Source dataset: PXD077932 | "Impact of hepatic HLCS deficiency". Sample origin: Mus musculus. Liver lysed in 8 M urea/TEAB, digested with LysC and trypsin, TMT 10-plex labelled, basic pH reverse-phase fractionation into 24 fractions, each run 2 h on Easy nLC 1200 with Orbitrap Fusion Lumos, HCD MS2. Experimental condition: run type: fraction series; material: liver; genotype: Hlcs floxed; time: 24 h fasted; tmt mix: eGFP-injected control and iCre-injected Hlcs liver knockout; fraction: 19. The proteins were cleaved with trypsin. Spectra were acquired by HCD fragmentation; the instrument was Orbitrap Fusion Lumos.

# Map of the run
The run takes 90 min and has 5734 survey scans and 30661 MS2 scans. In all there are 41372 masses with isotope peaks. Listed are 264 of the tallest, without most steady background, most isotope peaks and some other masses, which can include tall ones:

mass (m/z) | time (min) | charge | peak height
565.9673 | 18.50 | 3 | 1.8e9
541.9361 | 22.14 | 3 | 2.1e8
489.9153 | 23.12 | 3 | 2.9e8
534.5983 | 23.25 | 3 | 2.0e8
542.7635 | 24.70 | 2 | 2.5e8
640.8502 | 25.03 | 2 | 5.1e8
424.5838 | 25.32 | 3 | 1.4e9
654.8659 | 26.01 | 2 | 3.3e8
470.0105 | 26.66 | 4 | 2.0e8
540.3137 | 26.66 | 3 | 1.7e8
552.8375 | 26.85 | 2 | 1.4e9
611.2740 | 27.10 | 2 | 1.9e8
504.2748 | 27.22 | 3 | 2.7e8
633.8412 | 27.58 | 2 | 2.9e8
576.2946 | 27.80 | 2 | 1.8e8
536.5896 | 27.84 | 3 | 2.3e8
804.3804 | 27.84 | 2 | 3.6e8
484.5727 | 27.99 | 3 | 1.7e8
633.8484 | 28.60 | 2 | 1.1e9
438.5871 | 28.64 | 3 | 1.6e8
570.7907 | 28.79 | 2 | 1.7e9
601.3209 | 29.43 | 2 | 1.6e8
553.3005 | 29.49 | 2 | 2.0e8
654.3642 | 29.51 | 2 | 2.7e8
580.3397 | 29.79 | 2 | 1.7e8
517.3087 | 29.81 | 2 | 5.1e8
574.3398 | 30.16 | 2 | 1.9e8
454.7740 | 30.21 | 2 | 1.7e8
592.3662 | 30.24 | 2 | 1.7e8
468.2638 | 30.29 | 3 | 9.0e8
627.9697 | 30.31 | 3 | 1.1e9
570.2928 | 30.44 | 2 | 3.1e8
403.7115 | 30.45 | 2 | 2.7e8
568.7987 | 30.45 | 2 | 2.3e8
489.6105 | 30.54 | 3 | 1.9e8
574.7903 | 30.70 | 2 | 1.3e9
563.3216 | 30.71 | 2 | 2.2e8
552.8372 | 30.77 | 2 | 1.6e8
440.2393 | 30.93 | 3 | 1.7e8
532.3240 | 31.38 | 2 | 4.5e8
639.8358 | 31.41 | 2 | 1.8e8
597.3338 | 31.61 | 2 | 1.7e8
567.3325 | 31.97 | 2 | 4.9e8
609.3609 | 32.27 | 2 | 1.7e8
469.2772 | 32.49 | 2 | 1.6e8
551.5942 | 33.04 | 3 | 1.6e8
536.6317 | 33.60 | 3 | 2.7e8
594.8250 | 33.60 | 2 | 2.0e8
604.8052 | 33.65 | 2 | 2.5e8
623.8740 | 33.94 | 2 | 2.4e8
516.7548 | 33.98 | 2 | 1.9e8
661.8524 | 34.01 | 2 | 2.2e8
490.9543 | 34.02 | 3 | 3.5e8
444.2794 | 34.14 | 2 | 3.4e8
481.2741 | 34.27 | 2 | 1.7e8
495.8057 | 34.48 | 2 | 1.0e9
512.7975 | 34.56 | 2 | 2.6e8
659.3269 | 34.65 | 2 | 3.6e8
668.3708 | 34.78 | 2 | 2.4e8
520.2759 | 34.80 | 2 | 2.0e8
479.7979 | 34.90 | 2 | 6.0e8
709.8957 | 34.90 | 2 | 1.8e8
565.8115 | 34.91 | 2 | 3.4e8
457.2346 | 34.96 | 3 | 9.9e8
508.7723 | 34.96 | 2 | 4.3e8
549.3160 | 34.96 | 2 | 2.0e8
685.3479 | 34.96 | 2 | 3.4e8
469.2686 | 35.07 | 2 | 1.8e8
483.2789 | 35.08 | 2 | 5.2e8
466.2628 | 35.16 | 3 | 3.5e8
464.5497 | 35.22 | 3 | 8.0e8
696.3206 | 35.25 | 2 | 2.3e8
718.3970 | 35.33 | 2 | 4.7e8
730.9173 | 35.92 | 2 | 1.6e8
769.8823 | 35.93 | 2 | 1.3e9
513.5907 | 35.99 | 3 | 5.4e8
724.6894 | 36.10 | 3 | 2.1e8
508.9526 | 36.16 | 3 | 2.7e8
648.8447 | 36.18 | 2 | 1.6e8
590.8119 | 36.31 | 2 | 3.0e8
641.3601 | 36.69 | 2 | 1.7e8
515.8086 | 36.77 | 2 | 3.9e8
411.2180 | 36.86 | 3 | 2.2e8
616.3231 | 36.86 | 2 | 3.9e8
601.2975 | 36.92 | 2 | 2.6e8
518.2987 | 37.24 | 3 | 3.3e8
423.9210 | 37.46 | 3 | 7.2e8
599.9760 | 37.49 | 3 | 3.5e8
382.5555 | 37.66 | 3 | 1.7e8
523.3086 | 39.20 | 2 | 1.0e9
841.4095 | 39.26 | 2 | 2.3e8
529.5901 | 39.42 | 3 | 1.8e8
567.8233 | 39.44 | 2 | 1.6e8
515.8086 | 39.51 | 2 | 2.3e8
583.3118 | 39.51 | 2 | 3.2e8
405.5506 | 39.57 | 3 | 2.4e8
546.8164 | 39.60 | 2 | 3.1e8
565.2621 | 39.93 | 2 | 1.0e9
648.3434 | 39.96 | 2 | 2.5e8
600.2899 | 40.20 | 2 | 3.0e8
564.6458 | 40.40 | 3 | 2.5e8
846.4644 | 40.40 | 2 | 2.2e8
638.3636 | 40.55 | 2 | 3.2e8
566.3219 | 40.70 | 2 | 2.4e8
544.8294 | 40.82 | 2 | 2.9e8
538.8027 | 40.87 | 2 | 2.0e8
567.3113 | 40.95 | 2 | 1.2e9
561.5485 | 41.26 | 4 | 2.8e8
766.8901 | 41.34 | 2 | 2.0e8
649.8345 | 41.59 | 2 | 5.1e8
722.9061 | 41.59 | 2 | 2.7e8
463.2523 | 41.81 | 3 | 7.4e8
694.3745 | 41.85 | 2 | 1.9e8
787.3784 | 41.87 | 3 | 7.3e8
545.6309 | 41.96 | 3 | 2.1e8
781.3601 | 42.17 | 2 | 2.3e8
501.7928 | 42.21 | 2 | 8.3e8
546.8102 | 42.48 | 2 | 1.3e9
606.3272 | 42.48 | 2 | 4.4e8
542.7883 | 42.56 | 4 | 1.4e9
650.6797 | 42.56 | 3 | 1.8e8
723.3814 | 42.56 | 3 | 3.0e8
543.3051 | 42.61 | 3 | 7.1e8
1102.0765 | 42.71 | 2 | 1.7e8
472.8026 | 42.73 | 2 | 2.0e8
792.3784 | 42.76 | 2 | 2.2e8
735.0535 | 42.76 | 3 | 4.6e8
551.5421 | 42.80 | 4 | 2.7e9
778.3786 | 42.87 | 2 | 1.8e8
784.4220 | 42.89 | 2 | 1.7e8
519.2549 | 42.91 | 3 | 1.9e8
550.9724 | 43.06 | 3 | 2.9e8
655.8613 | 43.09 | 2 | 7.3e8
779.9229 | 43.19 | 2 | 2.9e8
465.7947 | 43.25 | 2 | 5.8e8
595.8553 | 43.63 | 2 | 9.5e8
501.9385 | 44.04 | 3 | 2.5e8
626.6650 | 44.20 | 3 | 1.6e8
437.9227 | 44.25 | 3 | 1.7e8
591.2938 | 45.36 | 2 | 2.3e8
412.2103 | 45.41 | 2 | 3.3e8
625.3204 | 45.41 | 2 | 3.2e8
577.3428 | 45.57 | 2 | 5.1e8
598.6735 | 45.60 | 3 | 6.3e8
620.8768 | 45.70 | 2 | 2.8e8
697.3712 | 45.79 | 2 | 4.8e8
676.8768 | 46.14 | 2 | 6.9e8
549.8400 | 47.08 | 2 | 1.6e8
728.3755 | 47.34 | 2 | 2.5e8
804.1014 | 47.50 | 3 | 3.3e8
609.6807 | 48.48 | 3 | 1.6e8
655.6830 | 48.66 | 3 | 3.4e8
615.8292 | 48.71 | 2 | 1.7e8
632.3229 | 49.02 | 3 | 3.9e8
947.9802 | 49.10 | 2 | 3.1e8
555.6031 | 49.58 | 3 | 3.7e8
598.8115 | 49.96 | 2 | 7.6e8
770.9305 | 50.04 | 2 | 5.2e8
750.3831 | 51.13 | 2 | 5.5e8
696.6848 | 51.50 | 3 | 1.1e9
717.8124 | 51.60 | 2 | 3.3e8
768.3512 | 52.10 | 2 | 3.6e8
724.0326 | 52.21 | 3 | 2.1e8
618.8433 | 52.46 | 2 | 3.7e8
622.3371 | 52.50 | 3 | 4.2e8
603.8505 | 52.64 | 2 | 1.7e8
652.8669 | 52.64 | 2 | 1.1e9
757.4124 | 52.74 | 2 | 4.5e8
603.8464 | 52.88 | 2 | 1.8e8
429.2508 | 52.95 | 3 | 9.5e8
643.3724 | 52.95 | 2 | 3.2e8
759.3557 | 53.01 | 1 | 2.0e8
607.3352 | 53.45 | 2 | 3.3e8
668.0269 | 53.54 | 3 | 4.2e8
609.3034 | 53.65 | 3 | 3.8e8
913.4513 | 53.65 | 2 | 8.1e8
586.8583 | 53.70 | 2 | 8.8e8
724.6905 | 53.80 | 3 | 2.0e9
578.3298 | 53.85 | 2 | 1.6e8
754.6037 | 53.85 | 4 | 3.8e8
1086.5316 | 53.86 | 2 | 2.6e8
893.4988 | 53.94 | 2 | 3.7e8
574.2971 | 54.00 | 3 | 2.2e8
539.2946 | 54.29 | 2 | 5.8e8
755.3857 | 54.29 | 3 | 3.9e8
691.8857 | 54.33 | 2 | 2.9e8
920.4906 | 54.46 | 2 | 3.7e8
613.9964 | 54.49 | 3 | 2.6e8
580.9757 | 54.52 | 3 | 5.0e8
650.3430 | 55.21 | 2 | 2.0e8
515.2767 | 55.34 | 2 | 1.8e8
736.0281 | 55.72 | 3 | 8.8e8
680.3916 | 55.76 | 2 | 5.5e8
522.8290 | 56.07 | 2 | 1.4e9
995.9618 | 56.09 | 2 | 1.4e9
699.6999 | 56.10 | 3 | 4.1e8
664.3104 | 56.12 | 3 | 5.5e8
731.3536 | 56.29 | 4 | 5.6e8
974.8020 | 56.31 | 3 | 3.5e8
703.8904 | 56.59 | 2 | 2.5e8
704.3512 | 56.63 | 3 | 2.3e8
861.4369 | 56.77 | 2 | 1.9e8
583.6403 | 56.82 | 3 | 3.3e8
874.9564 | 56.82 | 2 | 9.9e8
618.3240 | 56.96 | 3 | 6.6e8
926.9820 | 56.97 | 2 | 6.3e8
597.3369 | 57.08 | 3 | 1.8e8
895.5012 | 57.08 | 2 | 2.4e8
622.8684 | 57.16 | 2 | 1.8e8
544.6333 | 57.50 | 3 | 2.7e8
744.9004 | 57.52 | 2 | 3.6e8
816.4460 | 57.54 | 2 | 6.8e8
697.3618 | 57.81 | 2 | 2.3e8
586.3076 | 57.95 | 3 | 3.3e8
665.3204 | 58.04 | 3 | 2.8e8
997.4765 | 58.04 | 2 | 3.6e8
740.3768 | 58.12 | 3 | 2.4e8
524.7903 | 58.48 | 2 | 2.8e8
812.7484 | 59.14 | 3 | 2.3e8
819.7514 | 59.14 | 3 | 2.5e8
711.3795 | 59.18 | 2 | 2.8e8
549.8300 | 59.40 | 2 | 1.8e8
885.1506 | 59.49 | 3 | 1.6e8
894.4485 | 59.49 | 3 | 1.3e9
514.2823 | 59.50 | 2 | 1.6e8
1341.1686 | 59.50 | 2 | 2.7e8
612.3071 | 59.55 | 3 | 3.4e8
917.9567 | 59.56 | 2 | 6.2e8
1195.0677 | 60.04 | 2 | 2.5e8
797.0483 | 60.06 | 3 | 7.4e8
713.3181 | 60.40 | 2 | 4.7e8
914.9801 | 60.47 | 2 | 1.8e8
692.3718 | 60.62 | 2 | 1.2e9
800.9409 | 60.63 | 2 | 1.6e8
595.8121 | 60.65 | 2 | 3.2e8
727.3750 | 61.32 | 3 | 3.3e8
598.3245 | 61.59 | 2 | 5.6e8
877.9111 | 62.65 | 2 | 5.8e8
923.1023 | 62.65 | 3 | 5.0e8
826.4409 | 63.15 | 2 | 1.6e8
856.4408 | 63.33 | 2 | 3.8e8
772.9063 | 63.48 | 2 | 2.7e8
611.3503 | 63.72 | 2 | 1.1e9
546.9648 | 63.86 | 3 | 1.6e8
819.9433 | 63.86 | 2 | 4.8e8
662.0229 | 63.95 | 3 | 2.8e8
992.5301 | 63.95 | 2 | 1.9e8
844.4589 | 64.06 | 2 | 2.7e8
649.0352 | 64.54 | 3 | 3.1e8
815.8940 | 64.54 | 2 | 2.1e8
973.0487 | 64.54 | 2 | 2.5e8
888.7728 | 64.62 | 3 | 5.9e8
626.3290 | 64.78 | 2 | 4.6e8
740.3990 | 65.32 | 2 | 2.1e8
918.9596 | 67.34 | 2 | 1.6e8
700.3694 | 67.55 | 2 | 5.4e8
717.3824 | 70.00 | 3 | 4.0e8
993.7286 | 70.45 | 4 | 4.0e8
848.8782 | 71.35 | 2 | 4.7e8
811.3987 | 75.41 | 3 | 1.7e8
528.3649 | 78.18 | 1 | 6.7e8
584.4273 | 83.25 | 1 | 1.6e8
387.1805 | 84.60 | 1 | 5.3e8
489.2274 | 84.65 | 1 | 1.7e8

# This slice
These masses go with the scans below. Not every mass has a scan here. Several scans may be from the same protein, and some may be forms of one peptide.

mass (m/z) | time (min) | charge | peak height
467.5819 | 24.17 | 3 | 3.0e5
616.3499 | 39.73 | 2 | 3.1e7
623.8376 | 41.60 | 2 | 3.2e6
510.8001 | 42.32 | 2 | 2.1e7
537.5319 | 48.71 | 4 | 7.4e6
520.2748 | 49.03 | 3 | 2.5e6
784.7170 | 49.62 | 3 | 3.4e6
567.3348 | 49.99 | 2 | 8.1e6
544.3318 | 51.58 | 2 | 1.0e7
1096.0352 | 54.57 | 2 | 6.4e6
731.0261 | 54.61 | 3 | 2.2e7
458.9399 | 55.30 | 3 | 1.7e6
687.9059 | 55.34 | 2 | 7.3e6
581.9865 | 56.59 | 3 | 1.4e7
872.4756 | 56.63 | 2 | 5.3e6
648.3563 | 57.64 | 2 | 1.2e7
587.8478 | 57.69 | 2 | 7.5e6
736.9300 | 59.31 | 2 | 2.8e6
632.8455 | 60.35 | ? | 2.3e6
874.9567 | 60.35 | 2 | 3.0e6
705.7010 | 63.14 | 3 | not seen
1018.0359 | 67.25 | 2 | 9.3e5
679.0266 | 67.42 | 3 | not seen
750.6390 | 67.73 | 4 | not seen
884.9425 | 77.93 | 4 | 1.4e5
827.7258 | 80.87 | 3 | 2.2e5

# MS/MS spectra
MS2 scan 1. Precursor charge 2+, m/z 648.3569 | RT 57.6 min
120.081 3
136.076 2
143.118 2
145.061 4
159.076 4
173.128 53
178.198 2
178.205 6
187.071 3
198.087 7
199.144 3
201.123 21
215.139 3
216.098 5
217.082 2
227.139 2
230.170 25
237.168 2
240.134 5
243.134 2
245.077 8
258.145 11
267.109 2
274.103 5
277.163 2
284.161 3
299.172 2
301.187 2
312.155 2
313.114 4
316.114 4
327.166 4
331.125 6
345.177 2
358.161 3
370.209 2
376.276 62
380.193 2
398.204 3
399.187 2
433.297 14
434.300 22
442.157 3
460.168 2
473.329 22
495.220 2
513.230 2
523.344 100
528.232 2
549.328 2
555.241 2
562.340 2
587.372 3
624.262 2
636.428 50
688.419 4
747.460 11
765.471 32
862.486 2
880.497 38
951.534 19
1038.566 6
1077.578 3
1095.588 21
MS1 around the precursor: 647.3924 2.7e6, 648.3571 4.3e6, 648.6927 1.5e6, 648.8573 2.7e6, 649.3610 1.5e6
Proposed sequence: SLGSADELFK[TMT6plex] (0.99)
From: Early endosome antigen 1 (Eea1, Q8BL66)
Interpreted peaks:
* 120.081 = imm(F)
* 145.061 = internal GS
* 159.076 = internal SA
* 173.128 = a2
* 187.071 = internal AD
* 198.087 = internal GSA-H2O
* 201.123 = b2
* 215.139 = internal EL-CO
* 216.098 = internal GSA
* 217.082 = internal DE-CO
* 230.170 = whole tag
* 240.134 = b3-H2O
* 243.134 = internal EL
* 245.077 = internal DE
* 258.145 = b3
* 274.103 = internal SAD
* 316.114 = internal ADE
* 327.166 = b4-H2O
* 331.125 = internal GSAD
* 345.177 = b4
* 358.161 = internal DEL
* 376.276 = y1
* 398.204 = b5-H2O
* 513.230 = b6-H2O
* 523.344 = y2
* 636.428 = y3
* 747.460 = y4-H2O
* 765.471 = y4
* 862.486 = y5-H2O
* 880.497 = y5
* 951.534 = y6
* 1038.566 = y7
* 1077.578 = y8-H2O
* 1095.588 = y8

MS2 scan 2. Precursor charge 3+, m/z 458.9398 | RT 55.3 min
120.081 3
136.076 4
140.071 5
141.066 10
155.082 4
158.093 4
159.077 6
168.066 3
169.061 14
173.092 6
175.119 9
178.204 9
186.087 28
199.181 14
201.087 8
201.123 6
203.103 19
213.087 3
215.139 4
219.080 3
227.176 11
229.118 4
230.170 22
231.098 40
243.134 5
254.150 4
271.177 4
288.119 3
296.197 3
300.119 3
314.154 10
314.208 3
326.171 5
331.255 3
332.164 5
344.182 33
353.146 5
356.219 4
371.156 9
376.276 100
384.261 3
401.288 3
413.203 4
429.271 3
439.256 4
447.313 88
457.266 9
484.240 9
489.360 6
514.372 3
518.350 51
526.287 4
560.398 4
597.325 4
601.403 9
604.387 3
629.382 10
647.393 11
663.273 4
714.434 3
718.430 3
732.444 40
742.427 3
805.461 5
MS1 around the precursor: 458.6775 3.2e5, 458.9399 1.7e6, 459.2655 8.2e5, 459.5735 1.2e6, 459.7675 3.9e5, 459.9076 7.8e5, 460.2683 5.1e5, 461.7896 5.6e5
Proposed sequence: TELLLSAEAAK[TMT6plex] (0.99)
From: Early endosome antigen 1 (Eea1, Q8BL66)
Interpreted peaks:
* 141.066 = internal SA-H2O
* 159.077 = internal SA
* 173.092 = internal AE-CO
* 199.181 = internal LL-CO
* 201.087 = internal AE
* 201.123 = internal LS
* 203.103 = a2
* 213.087 = b2-H2O
* 215.139 = internal EL-CO
* 227.176 = internal LL
* 230.170 = whole tag
* 231.098 = b2
* 243.134 = internal EL
* 288.119 = internal SAE
* 296.197 = internal LLS-H2O
* 314.208 = internal LLS
* 326.171 = b3-H2O
* 344.182 = b3
* 356.219 = internal ELL
* 376.276 = y1
* 429.271 = a4
* 439.256 = b4-H2O
* 447.313 = y2
* 457.266 = b4
* 518.350 = y3
* 629.382 = y4-H2O
* 647.393 = y4
* 718.430 = y5
* 805.461 = y6

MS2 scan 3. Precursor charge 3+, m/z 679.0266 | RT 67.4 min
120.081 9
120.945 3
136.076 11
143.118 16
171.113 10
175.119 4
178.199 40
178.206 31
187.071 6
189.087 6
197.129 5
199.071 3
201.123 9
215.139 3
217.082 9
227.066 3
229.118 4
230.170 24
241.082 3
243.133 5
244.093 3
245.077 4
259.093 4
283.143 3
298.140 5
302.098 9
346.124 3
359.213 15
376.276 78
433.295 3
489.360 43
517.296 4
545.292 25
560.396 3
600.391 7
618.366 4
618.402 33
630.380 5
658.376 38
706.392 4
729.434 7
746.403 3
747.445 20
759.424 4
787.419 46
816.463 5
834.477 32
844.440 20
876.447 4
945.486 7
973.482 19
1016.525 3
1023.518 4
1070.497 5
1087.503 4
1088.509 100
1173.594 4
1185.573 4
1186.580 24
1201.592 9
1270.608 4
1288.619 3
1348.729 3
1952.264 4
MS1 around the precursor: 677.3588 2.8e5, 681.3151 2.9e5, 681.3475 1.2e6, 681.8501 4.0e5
Proposed sequence: [TMT6plex]-EWLEGEDLSEELK[TMT6plex] (0.99)
From: Cytoskeleton-associated protein 5 (Ckap5, A2AGT5)
Interpreted peaks:
* 187.071 = internal EG
* 189.087 = internal SE-CO
* 199.071 = internal SE-H2O
* 201.123 = internal LS
* 215.139 = internal LE-CO
* 217.082 = internal SE
* 227.066 = internal ED-H2O
* 229.118 = internal DL
* 230.170 = whole tag
* 241.082 = internal EE-H2O
* 243.133 = internal LE
* 245.077 = internal ED
* 259.093 = internal EE
* 302.098 = internal GED
* 346.124 = internal SEE
* 359.213 = b1
* 376.276 = y1
* 489.360 = y2
* 517.296 = a2
* 545.292 = b2
* 600.391 = y3-H2O
* 618.402 = y3
* 630.380 = a3
* 658.376 = b3
* 729.434 = y4-H2O
* 747.445 = y4
* 759.424 = a4
* 787.419 = b4
* 816.463 = y5-H2O
* 834.477 = y5
* 844.440 = b5
* 945.486 = a6
* 973.482 = b6
* 1070.497 = b7-H2O
* 1088.509 = b7
* 1173.594 = a8
* 1201.592 = b8
* 1270.608 = b9-H2O
* 1288.619 = b9

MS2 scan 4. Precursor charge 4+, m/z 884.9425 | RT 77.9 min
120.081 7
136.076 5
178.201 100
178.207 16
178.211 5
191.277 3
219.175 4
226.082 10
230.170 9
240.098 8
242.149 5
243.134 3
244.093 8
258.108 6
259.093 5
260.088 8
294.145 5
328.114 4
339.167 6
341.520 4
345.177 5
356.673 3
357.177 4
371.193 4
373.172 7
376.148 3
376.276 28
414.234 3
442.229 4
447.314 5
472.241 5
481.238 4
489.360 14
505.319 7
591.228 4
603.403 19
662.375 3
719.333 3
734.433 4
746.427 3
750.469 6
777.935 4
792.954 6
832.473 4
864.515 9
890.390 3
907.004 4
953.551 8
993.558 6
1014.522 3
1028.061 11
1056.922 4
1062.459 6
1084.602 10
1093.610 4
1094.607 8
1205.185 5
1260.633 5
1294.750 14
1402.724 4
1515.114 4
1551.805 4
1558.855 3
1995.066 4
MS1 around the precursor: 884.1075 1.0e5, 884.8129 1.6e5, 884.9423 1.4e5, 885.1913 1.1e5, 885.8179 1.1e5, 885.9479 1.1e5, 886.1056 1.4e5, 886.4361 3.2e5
Proposed sequence: SDGLVTDSSAELQALEQQLEEAQTENFNIK[TMT6plex] (0.90)
From: Early endosome antigen 1 (Eea1, Q8BL66)
Interpreted peaks:
* 120.081 = imm(F)
* 230.170 = whole tag
* 260.088 = b3
* 345.177 = a4
* 371.193 = internal ELQ
* 373.172 = b4
* 376.276 = y1
* 442.229 = internal AELQ
* 472.241 = b5
* 489.360 = y2
* 603.403 = y3
* 750.469 = y4
* 864.515 = y5
* 993.558 = y6
* 1062.459 = b11
* 1094.607 = y7

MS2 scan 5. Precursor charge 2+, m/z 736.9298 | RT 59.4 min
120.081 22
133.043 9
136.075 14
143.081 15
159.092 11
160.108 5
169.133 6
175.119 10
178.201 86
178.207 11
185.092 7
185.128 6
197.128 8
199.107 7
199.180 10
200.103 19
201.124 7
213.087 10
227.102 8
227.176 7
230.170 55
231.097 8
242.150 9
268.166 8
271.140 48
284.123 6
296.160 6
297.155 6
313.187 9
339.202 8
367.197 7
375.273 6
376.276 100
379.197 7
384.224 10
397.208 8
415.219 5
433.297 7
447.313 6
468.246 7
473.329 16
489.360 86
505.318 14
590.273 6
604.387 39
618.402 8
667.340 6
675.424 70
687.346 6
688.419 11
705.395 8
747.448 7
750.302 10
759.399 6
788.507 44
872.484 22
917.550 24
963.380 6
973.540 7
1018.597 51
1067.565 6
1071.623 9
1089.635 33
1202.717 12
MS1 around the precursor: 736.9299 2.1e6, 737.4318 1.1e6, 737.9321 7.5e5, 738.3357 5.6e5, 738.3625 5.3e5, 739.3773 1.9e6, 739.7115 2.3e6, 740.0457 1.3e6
Proposed sequence: AAQLATEIADIK[TMT6plex] (0.99)
From: Early endosome antigen 1 (Eea1, Q8BL66)
Interpreted peaks:
* 143.081 = b2
* 185.128 = internal LA
* 200.103 = internal AQ
* 213.087 = internal TE-H2O
* 230.170 = whole tag
* 231.097 = internal TE
* 242.150 = internal QL
* 271.140 = b3
* 313.187 = internal AQL
* 367.197 = b4-NH3
* 376.276 = y1
* 384.224 = b4
* 415.219 = internal LATE
* 489.360 = y2
* 604.387 = y3
* 667.340 = b7-H2O
* 675.424 = y4
* 788.507 = y5
* 917.550 = y6
* 1018.597 = y7
* 1071.623 = y8-H2O
* 1089.635 = y8
* 1202.717 = y9

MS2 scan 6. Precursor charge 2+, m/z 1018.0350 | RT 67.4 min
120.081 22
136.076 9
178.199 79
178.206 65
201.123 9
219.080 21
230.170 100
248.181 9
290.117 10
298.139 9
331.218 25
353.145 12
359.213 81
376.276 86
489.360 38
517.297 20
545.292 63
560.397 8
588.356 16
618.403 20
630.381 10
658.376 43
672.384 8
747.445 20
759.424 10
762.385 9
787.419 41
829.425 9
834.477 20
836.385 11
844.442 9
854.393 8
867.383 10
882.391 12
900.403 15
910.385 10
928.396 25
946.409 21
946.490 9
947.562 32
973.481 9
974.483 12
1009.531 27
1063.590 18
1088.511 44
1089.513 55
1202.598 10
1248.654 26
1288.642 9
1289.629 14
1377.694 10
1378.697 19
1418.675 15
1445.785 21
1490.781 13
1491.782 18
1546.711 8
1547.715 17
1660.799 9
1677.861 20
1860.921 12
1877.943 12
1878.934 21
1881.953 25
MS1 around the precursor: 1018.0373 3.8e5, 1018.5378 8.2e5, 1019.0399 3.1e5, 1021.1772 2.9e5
The same neutral mass as scan 3, in a different charge state and at about the same time. Shared peaks include scan 3's b5, b6, b7, y1, y2, y3, y4 and y5.
Proposed sequence: [TMT6plex]-EWLEGEDLSEELK[TMT6plex] (0.99)
From: Cytoskeleton-associated protein 5 (Ckap5, A2AGT5)
Interpreted peaks:
* 201.123 = internal LS
* 230.170 = whole tag
* 331.218 = a1
* 359.213 = b1
* 376.276 = y1
* 489.360 = y2
* 517.297 = a2
* 545.292 = b2
* 618.403 = y3
* 630.381 = a3
* 658.376 = b3
* 747.445 = y4
* 759.424 = a4
* 787.419 = b4
* 834.477 = y5
* 844.442 = b5
* 947.562 = y6
* 973.481 = b6
* 1009.531 = prec-NH3 2+
* 1088.511 = b7
* 1089.513 = b7 M+1
* 1248.654 = y9
* 1377.694 = y10
* 1490.781 = y11
* 1491.782 = y11 M+1
* 1546.711 = b11

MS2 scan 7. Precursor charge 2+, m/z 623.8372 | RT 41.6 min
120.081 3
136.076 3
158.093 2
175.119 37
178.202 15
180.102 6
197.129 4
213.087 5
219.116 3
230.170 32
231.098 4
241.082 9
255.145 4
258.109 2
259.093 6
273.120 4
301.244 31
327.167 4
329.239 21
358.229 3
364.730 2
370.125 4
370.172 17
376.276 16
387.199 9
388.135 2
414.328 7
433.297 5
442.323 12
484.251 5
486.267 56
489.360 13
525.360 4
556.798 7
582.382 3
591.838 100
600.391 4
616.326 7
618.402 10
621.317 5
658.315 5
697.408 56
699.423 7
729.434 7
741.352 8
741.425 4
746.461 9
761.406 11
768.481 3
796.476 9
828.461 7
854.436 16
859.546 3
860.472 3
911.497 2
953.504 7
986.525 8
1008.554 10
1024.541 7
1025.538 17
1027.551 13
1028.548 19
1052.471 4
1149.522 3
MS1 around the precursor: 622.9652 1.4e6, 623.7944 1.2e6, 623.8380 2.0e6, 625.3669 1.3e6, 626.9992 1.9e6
Proposed sequence: [TMT6plex]-VLM[Oxidation]GDVPDR (0.99)
From: Family with sequence similarity 98, member C (Fam98c, E9PYD1)
Interpreted peaks:
* 158.093 = y1-NH3
* 175.119 = y1
* 230.170 = whole tag
* 273.120 = y2-NH3
* 301.244 = a1
* 329.239 = b1
* 370.172 = y3-NH3
* 387.199 = y3
* 414.328 = a2
* 442.323 = b2
* 486.267 = y4
* 525.360 = b3-CH4SO
* 582.382 = b4-CH4SO
* 591.838 = prec-CH4SO 2+
* 658.315 = y6
* 697.408 = b5-CH4SO
* 741.352 = y7-CH4SO
* 761.406 = b5
* 796.476 = b6-CH4SO
* 854.436 = y8-CH4SO
* 860.472 = b6
* 1008.554 = b8-CH4SO

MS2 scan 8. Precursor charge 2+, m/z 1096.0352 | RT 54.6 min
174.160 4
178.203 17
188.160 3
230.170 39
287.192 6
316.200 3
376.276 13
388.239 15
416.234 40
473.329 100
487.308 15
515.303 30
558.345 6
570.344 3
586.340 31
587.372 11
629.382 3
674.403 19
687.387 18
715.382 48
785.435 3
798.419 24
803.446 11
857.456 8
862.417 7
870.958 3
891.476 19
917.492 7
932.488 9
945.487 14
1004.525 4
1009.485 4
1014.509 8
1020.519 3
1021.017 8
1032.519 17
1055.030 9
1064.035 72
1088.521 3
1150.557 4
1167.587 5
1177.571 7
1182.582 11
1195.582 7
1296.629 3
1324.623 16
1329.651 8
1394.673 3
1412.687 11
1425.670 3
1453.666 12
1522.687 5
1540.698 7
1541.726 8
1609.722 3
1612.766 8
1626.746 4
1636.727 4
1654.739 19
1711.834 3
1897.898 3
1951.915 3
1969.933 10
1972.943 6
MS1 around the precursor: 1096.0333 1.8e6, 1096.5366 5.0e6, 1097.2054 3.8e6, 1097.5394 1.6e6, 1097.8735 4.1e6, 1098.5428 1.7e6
Proposed sequence: [TMT6plex]-GEVAEM[Oxidation]FSYEESNPK[TMT6plex] (0.99)
From: Signal peptide peptidase (Hm13, Q9D8V0)
Interpreted peaks:
* 230.170 = whole tag
* 287.192 = b1
* 376.276 = y1
* 388.239 = a2
* 416.234 = b2
* 473.329 = y2
* 487.308 = a3
* 515.303 = b3
* 558.345 = a4
* 570.344 = y3-NH3
* 586.340 = b4
* 587.372 = y3
* 674.403 = y4
* 687.387 = a5
* 715.382 = b5
* 785.435 = y5-H2O
* 798.419 = b6-CH4SO
* 803.446 = y5
* 862.417 = b6
* 932.488 = y6
* 945.487 = b7-CH4SO
* 1009.485 = b7
* 1032.519 = b8-CH4SO
* 1064.035 = prec-CH4SO 2+
* 1182.582 = y8
* 1195.582 = b9-CH4SO
* 1324.623 = b10-CH4SO
* 1329.651 = y9
* 1412.687 = y10-CH4SO
* 1453.666 = b11-CH4SO
* 1540.698 = b12-CH4SO
* 1541.726 = y11-CH4SO
* 1612.766 = y12-CH4SO
* 1654.739 = b13-CH4SO
* 1711.834 = y13-CH4SO

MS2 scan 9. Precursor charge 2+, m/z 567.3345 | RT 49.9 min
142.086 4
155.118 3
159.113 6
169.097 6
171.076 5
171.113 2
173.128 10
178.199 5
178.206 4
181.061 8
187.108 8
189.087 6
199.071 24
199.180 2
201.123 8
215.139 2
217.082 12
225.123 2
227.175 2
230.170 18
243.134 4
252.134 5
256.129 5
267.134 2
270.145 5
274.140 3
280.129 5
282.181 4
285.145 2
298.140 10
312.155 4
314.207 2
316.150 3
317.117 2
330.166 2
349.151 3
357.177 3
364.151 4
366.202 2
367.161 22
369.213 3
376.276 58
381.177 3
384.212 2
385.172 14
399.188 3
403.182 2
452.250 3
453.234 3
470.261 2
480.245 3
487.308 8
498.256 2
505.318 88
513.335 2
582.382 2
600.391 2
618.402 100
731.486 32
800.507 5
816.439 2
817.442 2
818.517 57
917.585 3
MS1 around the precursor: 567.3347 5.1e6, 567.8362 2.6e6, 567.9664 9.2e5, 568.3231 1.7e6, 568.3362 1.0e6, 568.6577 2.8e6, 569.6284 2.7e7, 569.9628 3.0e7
Proposed sequence: ESVSLLEK[TMT6plex] (0.99)
From: Early endosome antigen 1 (Eea1, Q8BL66)
Interpreted peaks:
* 159.113 = internal SV-CO
* 169.097 = internal SV-H2O
* 173.128 = internal SL-CO
* 187.108 = internal SV
* 189.087 = a2
* 199.071 = b2-H2O
* 199.180 = internal LL-CO
* 201.123 = internal SL
* 215.139 = internal LE-CO
* 217.082 = b2
* 225.123 = internal LE-H2O
* 227.175 = internal LL
* 230.170 = whole tag
* 243.134 = internal LE
* 256.129 = internal SVS-H2O
* 274.140 = internal SVS
* 298.140 = b3-H2O
* 314.207 = internal SLL
* 316.150 = b3
* 376.276 = y1
* 385.172 = b4-H2O
* 403.182 = b4
* 487.308 = y2-H2O
* 498.256 = b5-H2O
* 505.318 = y2
* 600.391 = y3-H2O
* 618.402 = y3
* 731.486 = y4
* 800.507 = y5-H2O
* 818.517 = y5
* 917.585 = y6

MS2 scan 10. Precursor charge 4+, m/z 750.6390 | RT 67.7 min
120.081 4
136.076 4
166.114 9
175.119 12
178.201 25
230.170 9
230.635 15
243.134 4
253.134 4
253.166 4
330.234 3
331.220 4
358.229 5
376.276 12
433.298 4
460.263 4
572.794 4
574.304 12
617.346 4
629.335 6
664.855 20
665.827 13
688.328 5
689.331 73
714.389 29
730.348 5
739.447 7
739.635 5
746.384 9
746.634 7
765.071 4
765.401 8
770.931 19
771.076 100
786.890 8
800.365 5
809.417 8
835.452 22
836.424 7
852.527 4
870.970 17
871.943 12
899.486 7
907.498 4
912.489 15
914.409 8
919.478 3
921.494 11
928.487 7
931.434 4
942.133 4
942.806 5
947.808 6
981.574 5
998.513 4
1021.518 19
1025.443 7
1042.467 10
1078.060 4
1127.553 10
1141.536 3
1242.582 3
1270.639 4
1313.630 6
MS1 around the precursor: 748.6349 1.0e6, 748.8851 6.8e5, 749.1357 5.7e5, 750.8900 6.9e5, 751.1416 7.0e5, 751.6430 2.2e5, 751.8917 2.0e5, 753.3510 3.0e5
Proposed sequence: [TMT6plex]-QTDDLRGEIAVLEATVQNNQDERR (0.99)
From: Early endosome antigen 1 (Eea1, Q8BL66)
Interpreted peaks:
* 166.114 = y2 2+
* 175.119 = y1
* 230.170 = whole tag
* 230.635 = y3 2+
* 243.134 = internal EI
* 330.234 = a1
* 331.220 = y2
* 358.229 = b1
* 460.263 = y3
* 572.794 = b8 2+
* 574.304 = b3
* 629.335 = b9 2+
* 664.855 = b10 2+
* 665.827 = y11 2+
* 689.331 = b4
* 714.389 = b11 2+
* 730.348 = y12 2+
* 746.384 = prec-NH3 4+
* 746.634 = prec-NH3 4+ M+1
* 770.931 = b12 2+
* 771.076 = y20 3+
* 786.890 = y13 2+
* 800.365 = y6-NH3
* 809.417 = y21 3+
* 835.452 = b13 2+
* 836.424 = y14 2+
* 870.970 = b14 2+
* 871.943 = y15 2+
* 912.489 = b15-H2O 2+
* 914.409 = y7-NH3
* 919.478 = y16-H2O 2+
* 921.494 = b15 2+
* 928.487 = y16 2+
* 931.434 = y7
* 998.513 = b7-NH3
* 1021.518 = y18 2+
* 1042.467 = y8-NH3
* 1127.553 = b8-NH3
* 1141.536 = y9-NH3
* 1242.582 = y10-NH3
* 1270.639 = b21 2+
* 1313.630 = y11-NH3

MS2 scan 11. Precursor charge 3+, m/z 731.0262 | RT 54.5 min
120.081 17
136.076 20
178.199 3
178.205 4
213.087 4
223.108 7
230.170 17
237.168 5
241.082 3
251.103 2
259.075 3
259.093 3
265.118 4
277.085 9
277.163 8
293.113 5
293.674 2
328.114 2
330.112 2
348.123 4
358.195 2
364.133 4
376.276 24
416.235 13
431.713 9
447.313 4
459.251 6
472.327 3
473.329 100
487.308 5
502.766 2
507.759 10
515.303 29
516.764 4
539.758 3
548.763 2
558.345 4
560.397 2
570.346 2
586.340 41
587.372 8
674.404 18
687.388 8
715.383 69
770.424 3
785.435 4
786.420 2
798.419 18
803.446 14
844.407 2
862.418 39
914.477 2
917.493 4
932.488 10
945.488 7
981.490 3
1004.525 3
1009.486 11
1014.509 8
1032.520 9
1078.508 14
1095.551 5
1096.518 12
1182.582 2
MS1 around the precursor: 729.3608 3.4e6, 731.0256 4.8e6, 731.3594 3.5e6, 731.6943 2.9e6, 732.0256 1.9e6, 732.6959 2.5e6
Same neutral mass as scan 8, at another charge and at about the same time. The peaks in common include that scan's b7, y1, y2, y3, y4, y5, y6 and y8.
Proposed sequence: [TMT6plex]-GEVAEM[Oxidation]FSYEESNPK[TMT6plex] (0.99)
From: Signal peptide peptidase (Hm13, Q9D8V0)
Interpreted peaks:
* 120.081 = imm(F)
* 136.076 = imm(Y)
* 223.108 = internal SY-CO
* 230.170 = whole tag
* 237.168 = y2 2+
* 241.082 = internal EE-H2O
* 251.103 = internal SY
* 259.075 = internal EM[Oxidation]-H2O
* 259.093 = internal EE
* 265.118 = internal YE-CO
* 277.085 = internal EM[Oxidation]
* 293.113 = internal YE
* 330.112 = internal AEM[Oxidation]-H2O
* 348.123 = internal AEM[Oxidation]
* 376.276 = y1
* 416.235 = b2
* 473.329 = y2
* 487.308 = a3
* 515.303 = b3
* 558.345 = a4
* 570.346 = y3-NH3
* 586.340 = b4
* 587.372 = y3
* 674.404 = y4
* 687.388 = a5
* 715.383 = b5
* 785.435 = y5-H2O
* 786.420 = y5-NH3
* 798.419 = b6-CH4SO
* 803.446 = y5
* 844.407 = b6-H2O
* 862.418 = b6
* 914.477 = y6-H2O
* 932.488 = y6
* 945.488 = b7-CH4SO
* 981.490 = a7
* 1009.486 = b7
* 1032.520 = b8-CH4SO
* 1078.508 = b8-H2O
* 1095.551 = y7
* 1096.518 = b8
* 1182.582 = y8

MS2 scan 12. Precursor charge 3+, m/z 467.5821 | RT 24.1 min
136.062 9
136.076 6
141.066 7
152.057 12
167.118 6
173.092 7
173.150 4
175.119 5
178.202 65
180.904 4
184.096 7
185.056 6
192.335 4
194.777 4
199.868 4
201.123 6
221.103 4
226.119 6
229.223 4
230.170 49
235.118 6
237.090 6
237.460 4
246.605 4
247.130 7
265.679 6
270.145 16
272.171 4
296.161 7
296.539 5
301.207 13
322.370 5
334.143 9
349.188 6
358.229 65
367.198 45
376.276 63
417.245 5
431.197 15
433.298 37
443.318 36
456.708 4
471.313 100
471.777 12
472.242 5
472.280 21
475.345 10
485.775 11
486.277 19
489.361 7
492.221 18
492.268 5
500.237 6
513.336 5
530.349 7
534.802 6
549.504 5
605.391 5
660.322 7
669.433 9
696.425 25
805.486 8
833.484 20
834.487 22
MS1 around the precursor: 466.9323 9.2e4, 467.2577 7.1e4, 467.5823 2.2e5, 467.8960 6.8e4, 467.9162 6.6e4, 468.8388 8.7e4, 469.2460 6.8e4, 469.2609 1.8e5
Proposed sequence: [TMT6plex]-AGIPQHHPPM[Oxidation]A (0.98)
From: Nectin-1 (Nectin1, Q9JKF6)
Interpreted peaks:
* 173.092 = y2-CH4SO
* 230.170 = whole tag
* 237.090 = y2
* 270.145 = y3-CH4SO
* 301.207 = b1
* 334.143 = y3
* 358.229 = b2
* 367.198 = y4-CH4SO
* 417.245 = b6 2+
* 431.197 = y4
* 443.318 = a3
* 471.313 = b3
* 485.775 = b7 2+
* 500.237 = internal PQHH
* 696.425 = b5
* 805.486 = a6
* 833.484 = b6

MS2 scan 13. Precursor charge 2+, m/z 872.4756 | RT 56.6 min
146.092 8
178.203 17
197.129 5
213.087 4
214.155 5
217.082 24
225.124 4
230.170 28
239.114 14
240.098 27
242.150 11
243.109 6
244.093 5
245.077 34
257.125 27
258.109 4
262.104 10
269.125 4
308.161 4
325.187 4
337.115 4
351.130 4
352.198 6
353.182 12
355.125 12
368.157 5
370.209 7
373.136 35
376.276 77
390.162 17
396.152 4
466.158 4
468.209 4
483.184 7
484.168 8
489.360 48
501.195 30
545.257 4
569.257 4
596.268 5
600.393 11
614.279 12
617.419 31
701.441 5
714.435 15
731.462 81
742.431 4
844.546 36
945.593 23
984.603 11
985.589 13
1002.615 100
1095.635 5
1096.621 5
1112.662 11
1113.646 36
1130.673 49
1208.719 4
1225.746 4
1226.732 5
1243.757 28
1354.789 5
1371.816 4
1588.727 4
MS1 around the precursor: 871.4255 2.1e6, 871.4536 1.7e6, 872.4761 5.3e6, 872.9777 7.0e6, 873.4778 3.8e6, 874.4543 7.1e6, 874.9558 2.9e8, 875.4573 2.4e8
Proposed sequence: DEQQLQGTINQLK[TMT6plex] (0.99)
From: Early endosome antigen 1 (Eea1, Q8BL66)
Interpreted peaks:
* 214.155 = internal QL-CO
* 217.082 = a2
* 230.170 = whole tag
* 240.098 = internal EQ-H2O
* 242.150 = internal QL
* 243.109 = internal NQ
* 245.077 = b2
* 257.125 = internal QQ
* 258.109 = internal EQ
* 355.125 = b3-H2O
* 370.209 = internal QQL
* 373.136 = b3
* 376.276 = y1
* 483.184 = b4-H2O
* 484.168 = b4-NH3
* 489.360 = y2
* 501.195 = b4
* 596.268 = b5-H2O
* 600.393 = y3-NH3
* 614.279 = b5
* 617.419 = y3
* 714.435 = y4-NH3
* 731.462 = y4
* 844.546 = y5
* 945.593 = y6
* 984.603 = y7-H2O
* 985.589 = y7-NH3
* 1002.615 = y7
* 1112.662 = y8-H2O
* 1113.646 = y8-NH3
* 1130.673 = y8
* 1225.746 = y9-H2O
* 1226.732 = y9-NH3
* 1243.757 = y9
* 1354.789 = y10-NH3
* 1371.816 = y10

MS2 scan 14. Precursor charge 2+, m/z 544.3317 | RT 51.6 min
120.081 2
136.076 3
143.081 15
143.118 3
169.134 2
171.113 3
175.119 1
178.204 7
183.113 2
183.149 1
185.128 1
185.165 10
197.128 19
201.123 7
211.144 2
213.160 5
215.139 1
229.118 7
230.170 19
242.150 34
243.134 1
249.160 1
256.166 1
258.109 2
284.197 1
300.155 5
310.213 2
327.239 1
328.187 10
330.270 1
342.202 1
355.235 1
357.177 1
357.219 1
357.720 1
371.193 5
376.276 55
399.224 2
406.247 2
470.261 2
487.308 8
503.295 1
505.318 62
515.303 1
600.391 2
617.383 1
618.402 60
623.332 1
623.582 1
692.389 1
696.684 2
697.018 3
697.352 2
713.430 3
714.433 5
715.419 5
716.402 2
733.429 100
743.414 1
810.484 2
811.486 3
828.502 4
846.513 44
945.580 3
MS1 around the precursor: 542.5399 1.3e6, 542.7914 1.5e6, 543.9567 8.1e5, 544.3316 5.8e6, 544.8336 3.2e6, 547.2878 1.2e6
Proposed sequence: AAVLDLEK[TMT6plex] (0.99)
From: Early endosome antigen 1 (Eea1, Q8BL66)
Interpreted peaks:
* 143.081 = b2
* 143.118 = internal AV-CO
* 171.113 = internal AV
* 185.165 = internal VL-CO
* 201.123 = internal LD-CO
* 213.160 = internal VL
* 215.139 = internal LE-CO
* 229.118 = internal LD
* 230.170 = whole tag
* 242.150 = b3
* 243.134 = internal LE
* 284.197 = internal AVL
* 327.239 = a4
* 328.187 = internal VLD
* 342.202 = internal LDL
* 355.235 = b4
* 376.276 = y1
* 399.224 = internal AVLD
* 470.261 = b5
* 487.308 = y2-H2O
* 505.318 = y2
* 600.391 = y3-H2O
* 618.402 = y3
* 715.419 = y4-H2O
* 716.402 = y4-NH3
* 733.429 = y4
* 828.502 = y5-H2O
* 846.513 = y5
* 945.580 = y6

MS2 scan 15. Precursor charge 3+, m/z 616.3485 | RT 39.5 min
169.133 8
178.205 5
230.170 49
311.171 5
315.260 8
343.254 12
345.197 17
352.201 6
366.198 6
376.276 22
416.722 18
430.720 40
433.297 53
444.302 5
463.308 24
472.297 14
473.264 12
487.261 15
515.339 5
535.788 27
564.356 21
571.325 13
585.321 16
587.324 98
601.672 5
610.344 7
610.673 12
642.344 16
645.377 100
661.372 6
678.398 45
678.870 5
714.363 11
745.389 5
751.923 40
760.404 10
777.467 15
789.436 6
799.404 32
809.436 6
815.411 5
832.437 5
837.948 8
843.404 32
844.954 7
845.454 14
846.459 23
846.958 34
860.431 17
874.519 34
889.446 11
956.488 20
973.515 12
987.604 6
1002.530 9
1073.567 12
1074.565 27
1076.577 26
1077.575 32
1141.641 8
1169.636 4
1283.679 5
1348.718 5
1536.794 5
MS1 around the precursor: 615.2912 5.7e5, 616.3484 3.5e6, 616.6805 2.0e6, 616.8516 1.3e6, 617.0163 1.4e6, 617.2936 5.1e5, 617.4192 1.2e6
Proposed sequence: [TMT6plex]-DTREELPVNTSK[TMT6plex] (0.99)
From: Protein LYRIC (Mtdh, Q80WJ7)
Interpreted peaks:
* 230.170 = whole tag
* 311.171 = internal PVN
* 345.197 = b1
* 366.198 = b4 2+
* 376.276 = y1
* 430.720 = b5 2+
* 463.308 = y2
* 487.261 = b6 2+
* 535.788 = b7 2+
* 564.356 = y3
* 585.321 = b8 2+
* 610.344 = prec-H2O 3+
* 610.673 = prec-NH3 3+
* 642.344 = b9 2+
* 661.372 = y4-NH3
* 678.398 = y4
* 714.363 = b4-NH3
* 751.923 = y11 2+
* 777.467 = y5
* 832.437 = a5
* 843.404 = b5-NH3
* 860.431 = b5
* 874.519 = y6
* 956.488 = b6-NH3
* 973.515 = b6
* 987.604 = y7
* 1141.641 = a8
* 1169.636 = b8
* 1283.679 = b9
Probable co-eluting peptide: [TMT6plex]-LEDPDGK[TMT6plex], charge 2, m/z 616.35; its peaks: y2 433.297, b2 472.297, b3 587.324, y4 645.377, y5 760.404, b5 799.404, y6 889.446

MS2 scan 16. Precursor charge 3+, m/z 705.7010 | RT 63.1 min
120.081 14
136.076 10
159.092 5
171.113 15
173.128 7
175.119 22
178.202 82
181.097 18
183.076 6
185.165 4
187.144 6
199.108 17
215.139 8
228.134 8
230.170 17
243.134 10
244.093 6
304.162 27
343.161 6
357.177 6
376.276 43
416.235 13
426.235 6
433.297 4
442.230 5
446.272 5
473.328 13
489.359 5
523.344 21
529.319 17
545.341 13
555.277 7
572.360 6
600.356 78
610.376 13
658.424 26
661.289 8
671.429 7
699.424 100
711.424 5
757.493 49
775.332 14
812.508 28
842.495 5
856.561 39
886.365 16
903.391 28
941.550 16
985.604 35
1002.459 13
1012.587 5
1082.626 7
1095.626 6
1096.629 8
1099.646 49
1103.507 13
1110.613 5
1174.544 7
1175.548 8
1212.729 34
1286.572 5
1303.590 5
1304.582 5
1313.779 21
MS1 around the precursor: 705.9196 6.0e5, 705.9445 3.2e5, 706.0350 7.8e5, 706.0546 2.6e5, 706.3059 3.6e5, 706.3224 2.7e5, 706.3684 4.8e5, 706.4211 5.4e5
Proposed sequence: [TMT6plex]-GEIAVLEATVQNNQDER (0.99)
From: Early endosome antigen 1 (Eea1, Q8BL66)
Interpreted peaks:
* 175.119 = y1
* 230.170 = whole tag
* 304.162 = y2
* 416.235 = b2
* 529.319 = b3
* 572.360 = a4
* 600.356 = b4
* 661.289 = y5
* 671.429 = a5
* 699.424 = b5
* 775.332 = y6
* 812.508 = b6
* 886.365 = y7-NH3
* 903.391 = y7
* 941.550 = b7
* 1002.459 = y8
* 1012.587 = b8
* 1095.626 = b9-H2O
* 1096.629 = b9-H2O M+1
* 1103.507 = y9
* 1174.544 = y10
* 1175.548 = y10 M+1
* 1303.590 = y11
* 1304.582 = y11 M+1

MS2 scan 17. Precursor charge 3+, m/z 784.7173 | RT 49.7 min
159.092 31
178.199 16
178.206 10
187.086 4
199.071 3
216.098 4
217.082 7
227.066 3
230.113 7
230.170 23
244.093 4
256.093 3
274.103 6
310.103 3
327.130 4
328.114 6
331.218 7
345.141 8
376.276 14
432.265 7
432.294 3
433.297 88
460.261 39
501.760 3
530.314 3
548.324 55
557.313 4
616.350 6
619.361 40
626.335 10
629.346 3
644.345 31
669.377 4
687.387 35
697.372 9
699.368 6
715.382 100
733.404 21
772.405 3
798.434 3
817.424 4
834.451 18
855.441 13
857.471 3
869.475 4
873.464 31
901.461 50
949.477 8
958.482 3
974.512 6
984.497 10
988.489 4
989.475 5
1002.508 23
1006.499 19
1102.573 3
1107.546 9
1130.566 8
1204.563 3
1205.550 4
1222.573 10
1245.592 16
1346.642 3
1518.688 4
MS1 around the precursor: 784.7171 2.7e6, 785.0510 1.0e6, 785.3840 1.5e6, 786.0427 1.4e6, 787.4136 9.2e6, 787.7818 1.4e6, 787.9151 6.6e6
Proposed sequence: [TMT6plex]-TEPSAWTQDTGDTNAN[Deamidated]GK[TMT6plex] (0.99)
From: Protein LYRIC (Mtdh, Q80WJ7)
Interpreted peaks:
* 159.092 = imm(W)
* 199.071 = internal DT-H2O
* 216.098 = internal TN
* 217.082 = internal DT
* 230.113 = internal TQ
* 230.170 = whole tag
* 244.093 = internal QD
* 256.093 = internal DTG-H2O
* 274.103 = internal DTG
* 327.130 = internal TQD-H2O
* 331.218 = b1
* 345.141 = internal TQD
* 376.276 = y1
* 432.265 = a2
* 433.297 = y2
* 460.261 = b2
* 530.314 = y3-H2O
* 548.324 = y3
* 557.313 = b3
* 616.350 = a4
* 619.361 = y4
* 626.335 = b4-H2O
* 644.345 = b4
* 687.387 = a5
* 697.372 = b5-H2O
* 715.382 = b5
* 733.404 = y5
* 817.424 = y6-NH3
* 834.451 = y6
* 873.464 = a6
* 901.461 = b6
* 949.477 = y7
* 974.512 = a7
* 984.497 = b7-H2O
* 988.489 = y8-H2O
* 989.475 = y8-NH3
* 1002.508 = b7
* 1006.499 = y8
* 1102.573 = a8
* 1107.546 = y9
* 1130.566 = b8
* 1204.563 = y10-H2O
* 1205.550 = y10-NH3
* 1222.573 = y10
* 1245.592 = b9
* 1346.642 = b10
* 1518.688 = b12

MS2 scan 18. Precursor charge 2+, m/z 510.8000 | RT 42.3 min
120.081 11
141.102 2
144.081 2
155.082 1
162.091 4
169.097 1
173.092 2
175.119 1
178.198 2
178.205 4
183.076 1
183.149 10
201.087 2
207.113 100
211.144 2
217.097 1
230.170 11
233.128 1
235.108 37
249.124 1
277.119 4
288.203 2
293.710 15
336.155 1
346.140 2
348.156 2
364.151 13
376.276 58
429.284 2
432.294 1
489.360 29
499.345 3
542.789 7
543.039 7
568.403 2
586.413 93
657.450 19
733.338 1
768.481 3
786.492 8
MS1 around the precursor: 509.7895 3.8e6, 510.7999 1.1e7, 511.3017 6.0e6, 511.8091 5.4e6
Proposed sequence: SFEAPIK[TMT6plex] (0.99)
From: Signal peptide peptidase (Hm13, Q9D8V0)
Interpreted peaks:
* 120.081 = imm(F)
* 141.102 = internal AP-CO
* 169.097 = internal AP
* 173.092 = internal EA-CO
* 183.076 = internal EA-H2O
* 183.149 = internal PI-CO
* 201.087 = internal EA
* 207.113 = a2
* 211.144 = internal PI
* 217.097 = b2-H2O
* 230.170 = whole tag
* 235.108 = b2
* 249.124 = internal FE-CO
* 277.119 = internal FE
* 336.155 = a3
* 346.140 = b3-H2O
* 348.156 = internal FEA
* 364.151 = b3
* 376.276 = y1
* 489.360 = y2
* 568.403 = y3-H2O
* 586.413 = y3
* 657.450 = y4
* 768.481 = y5-H2O
* 786.492 = y5

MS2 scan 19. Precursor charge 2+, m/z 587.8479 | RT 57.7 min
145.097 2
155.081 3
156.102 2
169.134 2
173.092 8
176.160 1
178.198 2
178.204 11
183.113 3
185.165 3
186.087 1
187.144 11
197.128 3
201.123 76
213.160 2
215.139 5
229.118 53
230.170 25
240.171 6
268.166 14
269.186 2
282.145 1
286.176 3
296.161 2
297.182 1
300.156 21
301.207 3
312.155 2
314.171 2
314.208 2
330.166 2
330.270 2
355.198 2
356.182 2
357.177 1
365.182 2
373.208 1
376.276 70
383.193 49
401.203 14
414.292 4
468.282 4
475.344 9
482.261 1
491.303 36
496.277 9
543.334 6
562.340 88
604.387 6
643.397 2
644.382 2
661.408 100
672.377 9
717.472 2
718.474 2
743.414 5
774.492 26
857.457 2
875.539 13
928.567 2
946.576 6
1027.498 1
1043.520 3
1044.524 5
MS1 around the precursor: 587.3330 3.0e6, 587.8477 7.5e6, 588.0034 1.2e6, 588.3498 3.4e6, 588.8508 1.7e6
Proposed sequence: DIATIVADK[TMT6plex] (0.99)
From: Ribosome maturation protein SBDS (Sbds, P70122)
Interpreted peaks:
* 145.097 = internal AT-CO
* 155.081 = internal AT-H2O
* 173.092 = internal AT
* 185.165 = internal IV-CO
* 187.144 = internal TI-CO
* 197.128 = internal TI-H2O
* 201.123 = a2
* 213.160 = internal IV
* 215.139 = internal TI
* 229.118 = b2
* 230.170 = whole tag
* 268.166 = internal IAT-H2O
* 282.145 = b3-H2O
* 286.176 = internal IAT
* 300.156 = b3
* 314.208 = internal TIV
* 373.208 = a4
* 376.276 = y1
* 383.193 = b4-H2O
* 401.203 = b4
* 491.303 = y2
* 496.277 = b5-H2O
* 562.340 = y3
* 643.397 = y4-H2O
* 644.382 = y4-NH3
* 661.408 = y4
* 774.492 = y5
* 875.539 = y6
* 928.567 = y7-H2O
* 946.576 = y7

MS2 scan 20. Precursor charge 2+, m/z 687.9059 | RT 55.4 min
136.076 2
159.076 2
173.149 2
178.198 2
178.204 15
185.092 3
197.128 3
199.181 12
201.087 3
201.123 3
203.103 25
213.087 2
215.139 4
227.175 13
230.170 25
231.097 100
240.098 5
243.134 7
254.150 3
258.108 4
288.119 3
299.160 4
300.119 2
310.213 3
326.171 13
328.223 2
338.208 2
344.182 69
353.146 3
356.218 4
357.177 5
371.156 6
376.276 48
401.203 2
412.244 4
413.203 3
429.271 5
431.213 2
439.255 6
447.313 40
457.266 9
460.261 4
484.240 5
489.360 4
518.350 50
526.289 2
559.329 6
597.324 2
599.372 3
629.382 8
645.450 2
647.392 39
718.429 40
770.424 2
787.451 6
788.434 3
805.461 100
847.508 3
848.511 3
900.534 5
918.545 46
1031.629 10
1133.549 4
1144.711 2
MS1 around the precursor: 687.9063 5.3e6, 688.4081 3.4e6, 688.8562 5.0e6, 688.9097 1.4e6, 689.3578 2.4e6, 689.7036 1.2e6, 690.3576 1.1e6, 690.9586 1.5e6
The same neutral mass as scan 2, in a different charge state and at about the same time. Recurring here: that scan's b3, b4, y1, y2, y3, y4, y5 and y6.
Proposed sequence: TELLLSAEAAK[TMT6plex] (0.99)
From: Early endosome antigen 1 (Eea1, Q8BL66)
Interpreted peaks:
* 159.076 = internal SA
* 199.181 = internal LL-CO
* 201.087 = internal AE
* 201.123 = internal LS
* 203.103 = a2
* 213.087 = b2-H2O
* 215.139 = internal EL-CO
* 227.175 = internal LL
* 230.170 = whole tag
* 231.097 = b2
* 243.134 = internal EL
* 288.119 = internal SAE
* 326.171 = b3-H2O
* 338.208 = internal ELL-H2O
* 344.182 = b3
* 356.218 = internal ELL
* 376.276 = y1
* 401.203 = internal LSAE
* 429.271 = a4
* 439.255 = b4-H2O
* 447.313 = y2
* 457.266 = b4
* 518.350 = y3
* 629.382 = y4-H2O
* 647.392 = y4
* 718.429 = y5
* 787.451 = y6-H2O
* 788.434 = y6-NH3
* 805.461 = y6
* 900.534 = y7-H2O
* 918.545 = y7
* 1031.629 = y8
* 1144.711 = y9

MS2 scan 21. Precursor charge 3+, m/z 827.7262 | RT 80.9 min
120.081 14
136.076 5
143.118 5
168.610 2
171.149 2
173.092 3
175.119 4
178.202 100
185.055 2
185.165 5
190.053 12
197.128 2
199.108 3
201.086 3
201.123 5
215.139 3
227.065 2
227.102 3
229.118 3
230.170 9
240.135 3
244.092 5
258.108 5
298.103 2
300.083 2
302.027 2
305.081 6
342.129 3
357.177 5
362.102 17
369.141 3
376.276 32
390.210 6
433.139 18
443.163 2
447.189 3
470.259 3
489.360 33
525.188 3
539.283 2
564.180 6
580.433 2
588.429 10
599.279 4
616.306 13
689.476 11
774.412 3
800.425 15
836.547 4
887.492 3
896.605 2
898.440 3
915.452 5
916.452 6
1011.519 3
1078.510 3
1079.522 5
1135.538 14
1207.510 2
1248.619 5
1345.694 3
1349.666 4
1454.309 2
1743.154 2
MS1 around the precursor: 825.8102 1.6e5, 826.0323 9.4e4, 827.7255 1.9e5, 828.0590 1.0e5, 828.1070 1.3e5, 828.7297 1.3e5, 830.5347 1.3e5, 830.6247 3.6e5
Proposed sequence: [Acetyl]-M[Oxidation]DGAMVAGDLLTLGYDALPEGASR (0.99)
From: Family with sequence similarity 98, member C (Fam98c, E9PYD1)
Interpreted peaks:
* 136.076 = imm(Y)
* 175.119 = y1
* 190.053 = b1
* 244.092 = internal DGA
* 258.108 = internal EGA
* 298.103 = b3-CH4SO
* 305.081 = b2
* 357.177 = internal AGDL
* 362.102 = b3
* 369.141 = b4-CH4SO
* 390.210 = y4
* 433.139 = b4
* 564.180 = b5
* 599.279 = y6-NH3
* 616.306 = y6
* 800.425 = y8
* 915.452 = y9
* 916.452 = y9 M+1
* 1078.510 = y10
* 1135.538 = y11
* 1248.619 = y12
* 1349.666 = y13

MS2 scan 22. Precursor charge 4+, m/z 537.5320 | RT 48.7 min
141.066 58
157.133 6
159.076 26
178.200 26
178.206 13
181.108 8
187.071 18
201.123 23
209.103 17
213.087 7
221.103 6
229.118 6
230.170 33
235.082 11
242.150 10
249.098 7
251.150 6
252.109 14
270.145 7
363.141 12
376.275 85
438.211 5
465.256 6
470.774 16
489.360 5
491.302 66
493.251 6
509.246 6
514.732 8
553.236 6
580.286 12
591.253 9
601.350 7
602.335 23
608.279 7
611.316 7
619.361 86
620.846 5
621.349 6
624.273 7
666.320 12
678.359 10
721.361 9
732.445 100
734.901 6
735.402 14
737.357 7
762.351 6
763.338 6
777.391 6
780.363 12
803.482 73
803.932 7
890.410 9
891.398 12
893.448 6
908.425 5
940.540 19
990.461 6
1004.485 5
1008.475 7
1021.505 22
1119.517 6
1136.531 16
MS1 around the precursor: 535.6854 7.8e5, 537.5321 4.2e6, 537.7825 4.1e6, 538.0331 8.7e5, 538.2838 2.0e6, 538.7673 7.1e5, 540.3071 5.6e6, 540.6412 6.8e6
Proposed sequence: ADLQNHLDTAQHALQDK[TMT6plex] (0.99)
From: Early endosome antigen 1 (Eea1, Q8BL66)
Interpreted peaks:
* 159.076 = a2
* 181.108 = internal HA-CO
* 187.071 = b2
* 201.123 = internal DL-CO
* 209.103 = internal HA
* 229.118 = internal DL
* 230.170 = whole tag
* 242.150 = internal LQ
* 251.150 = internal HL
* 252.109 = internal NH
* 376.275 = y1
* 438.211 = internal TAQH
* 470.774 = y6 2+
* 491.302 = y2
* 493.251 = internal LQNH
* 601.350 = y3-H2O
* 602.335 = y3-NH3
* 619.361 = y3
* 620.846 = y9 2+
* 621.349 = y9 2+ M+1
* 678.359 = y10 2+
* 732.445 = y4
* 734.901 = y11 2+
* 803.482 = y5
* 940.540 = y6
* 990.461 = b9-H2O
* 1008.475 = b9

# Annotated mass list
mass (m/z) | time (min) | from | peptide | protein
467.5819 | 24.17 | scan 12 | [TMT6plex]-AGIPQHHPPM[Oxidation]A | Nectin1
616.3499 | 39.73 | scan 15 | [TMT6plex]-DTREELPVNTSK[TMT6plex] | Mtdh
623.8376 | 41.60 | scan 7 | [TMT6plex]-VLM[Oxidation]GDVPDR | Fam98c
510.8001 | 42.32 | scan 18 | SFEAPIK[TMT6plex] | Hm13
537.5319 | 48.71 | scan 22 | ADLQNHLDTAQHALQDK[TMT6plex] | Eea1
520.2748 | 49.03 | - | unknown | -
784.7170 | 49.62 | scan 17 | [TMT6plex]-TEPSAWTQDTGDTNAN[Deamidated]GK[TMT6plex] | Mtdh
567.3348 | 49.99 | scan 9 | ESVSLLEK[TMT6plex] | Eea1
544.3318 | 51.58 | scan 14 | AAVLDLEK[TMT6plex] | Eea1
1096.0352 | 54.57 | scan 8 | [TMT6plex]-GEVAEM[Oxidation]FSYEESNPK[TMT6plex] | Hm13
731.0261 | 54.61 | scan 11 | [TMT6plex]-GEVAEM[Oxidation]FSYEESNPK[TMT6plex] | Hm13
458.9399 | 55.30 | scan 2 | TELLLSAEAAK[TMT6plex] | Eea1
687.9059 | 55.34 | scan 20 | TELLLSAEAAK[TMT6plex] | Eea1
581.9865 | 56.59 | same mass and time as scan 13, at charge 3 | DEQQLQGTINQLK[TMT6plex] | Eea1
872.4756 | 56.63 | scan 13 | DEQQLQGTINQLK[TMT6plex] | Eea1
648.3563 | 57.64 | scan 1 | SLGSADELFK[TMT6plex] | Eea1
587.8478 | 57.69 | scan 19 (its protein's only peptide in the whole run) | DIATIVADK[TMT6plex] | Sbds (rests on one peptide)
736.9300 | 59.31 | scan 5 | AAQLATEIADIK[TMT6plex] | Eea1
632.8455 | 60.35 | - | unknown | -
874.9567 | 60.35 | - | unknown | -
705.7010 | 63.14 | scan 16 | [TMT6plex]-GEIAVLEATVQNNQDER | Eea1
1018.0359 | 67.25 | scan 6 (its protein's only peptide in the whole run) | [TMT6plex]-EWLEGEDLSEELK[TMT6plex] | Ckap5 (rests on one peptide)
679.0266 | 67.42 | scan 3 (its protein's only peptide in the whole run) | [TMT6plex]-EWLEGEDLSEELK[TMT6plex] | Ckap5 (rests on one peptide)
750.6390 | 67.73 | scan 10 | [TMT6plex]-QTDDLRGEIAVLEATVQNNQDERR | Eea1
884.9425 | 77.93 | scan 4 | SDGLVTDSSAELQALEQQLEEAQTENFNIK[TMT6plex] | Eea1
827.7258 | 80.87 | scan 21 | [Acetyl]-M[Oxidation]DGAMVAGDLLTLGYDALPEGASR | Fam98c

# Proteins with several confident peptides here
- Scans 1, 2, 4, 5, 9, 10, 13, 14, 16, 20 and 22: 10 peptides of Early endosome antigen 1 (Eea1, Q8BL66). These scans cover residues 49-58, 126-155, 165-176, 537-544, 648-658, 663-679, 885-892, 953-965 and 1270-1293 of its 1411 residues.
- Scans 7 and 21: 2 peptides of Family with sequence similarity 98, member C (Fam98c, E9PYD1). These scans cover residues 1-24 and 298-306 of its 344 residues.
- Scans 8, 11 and 18: 2 peptides of Signal peptide peptidase (Hm13, Q9D8V0). These scans cover residues 235-241 and 338-352 of its 378 residues.
- Scans 15 and 17: 2 peptides of Protein LYRIC (Mtdh, Q80WJ7). These scans cover residues 314-331 and 465-476 of its 579 residues.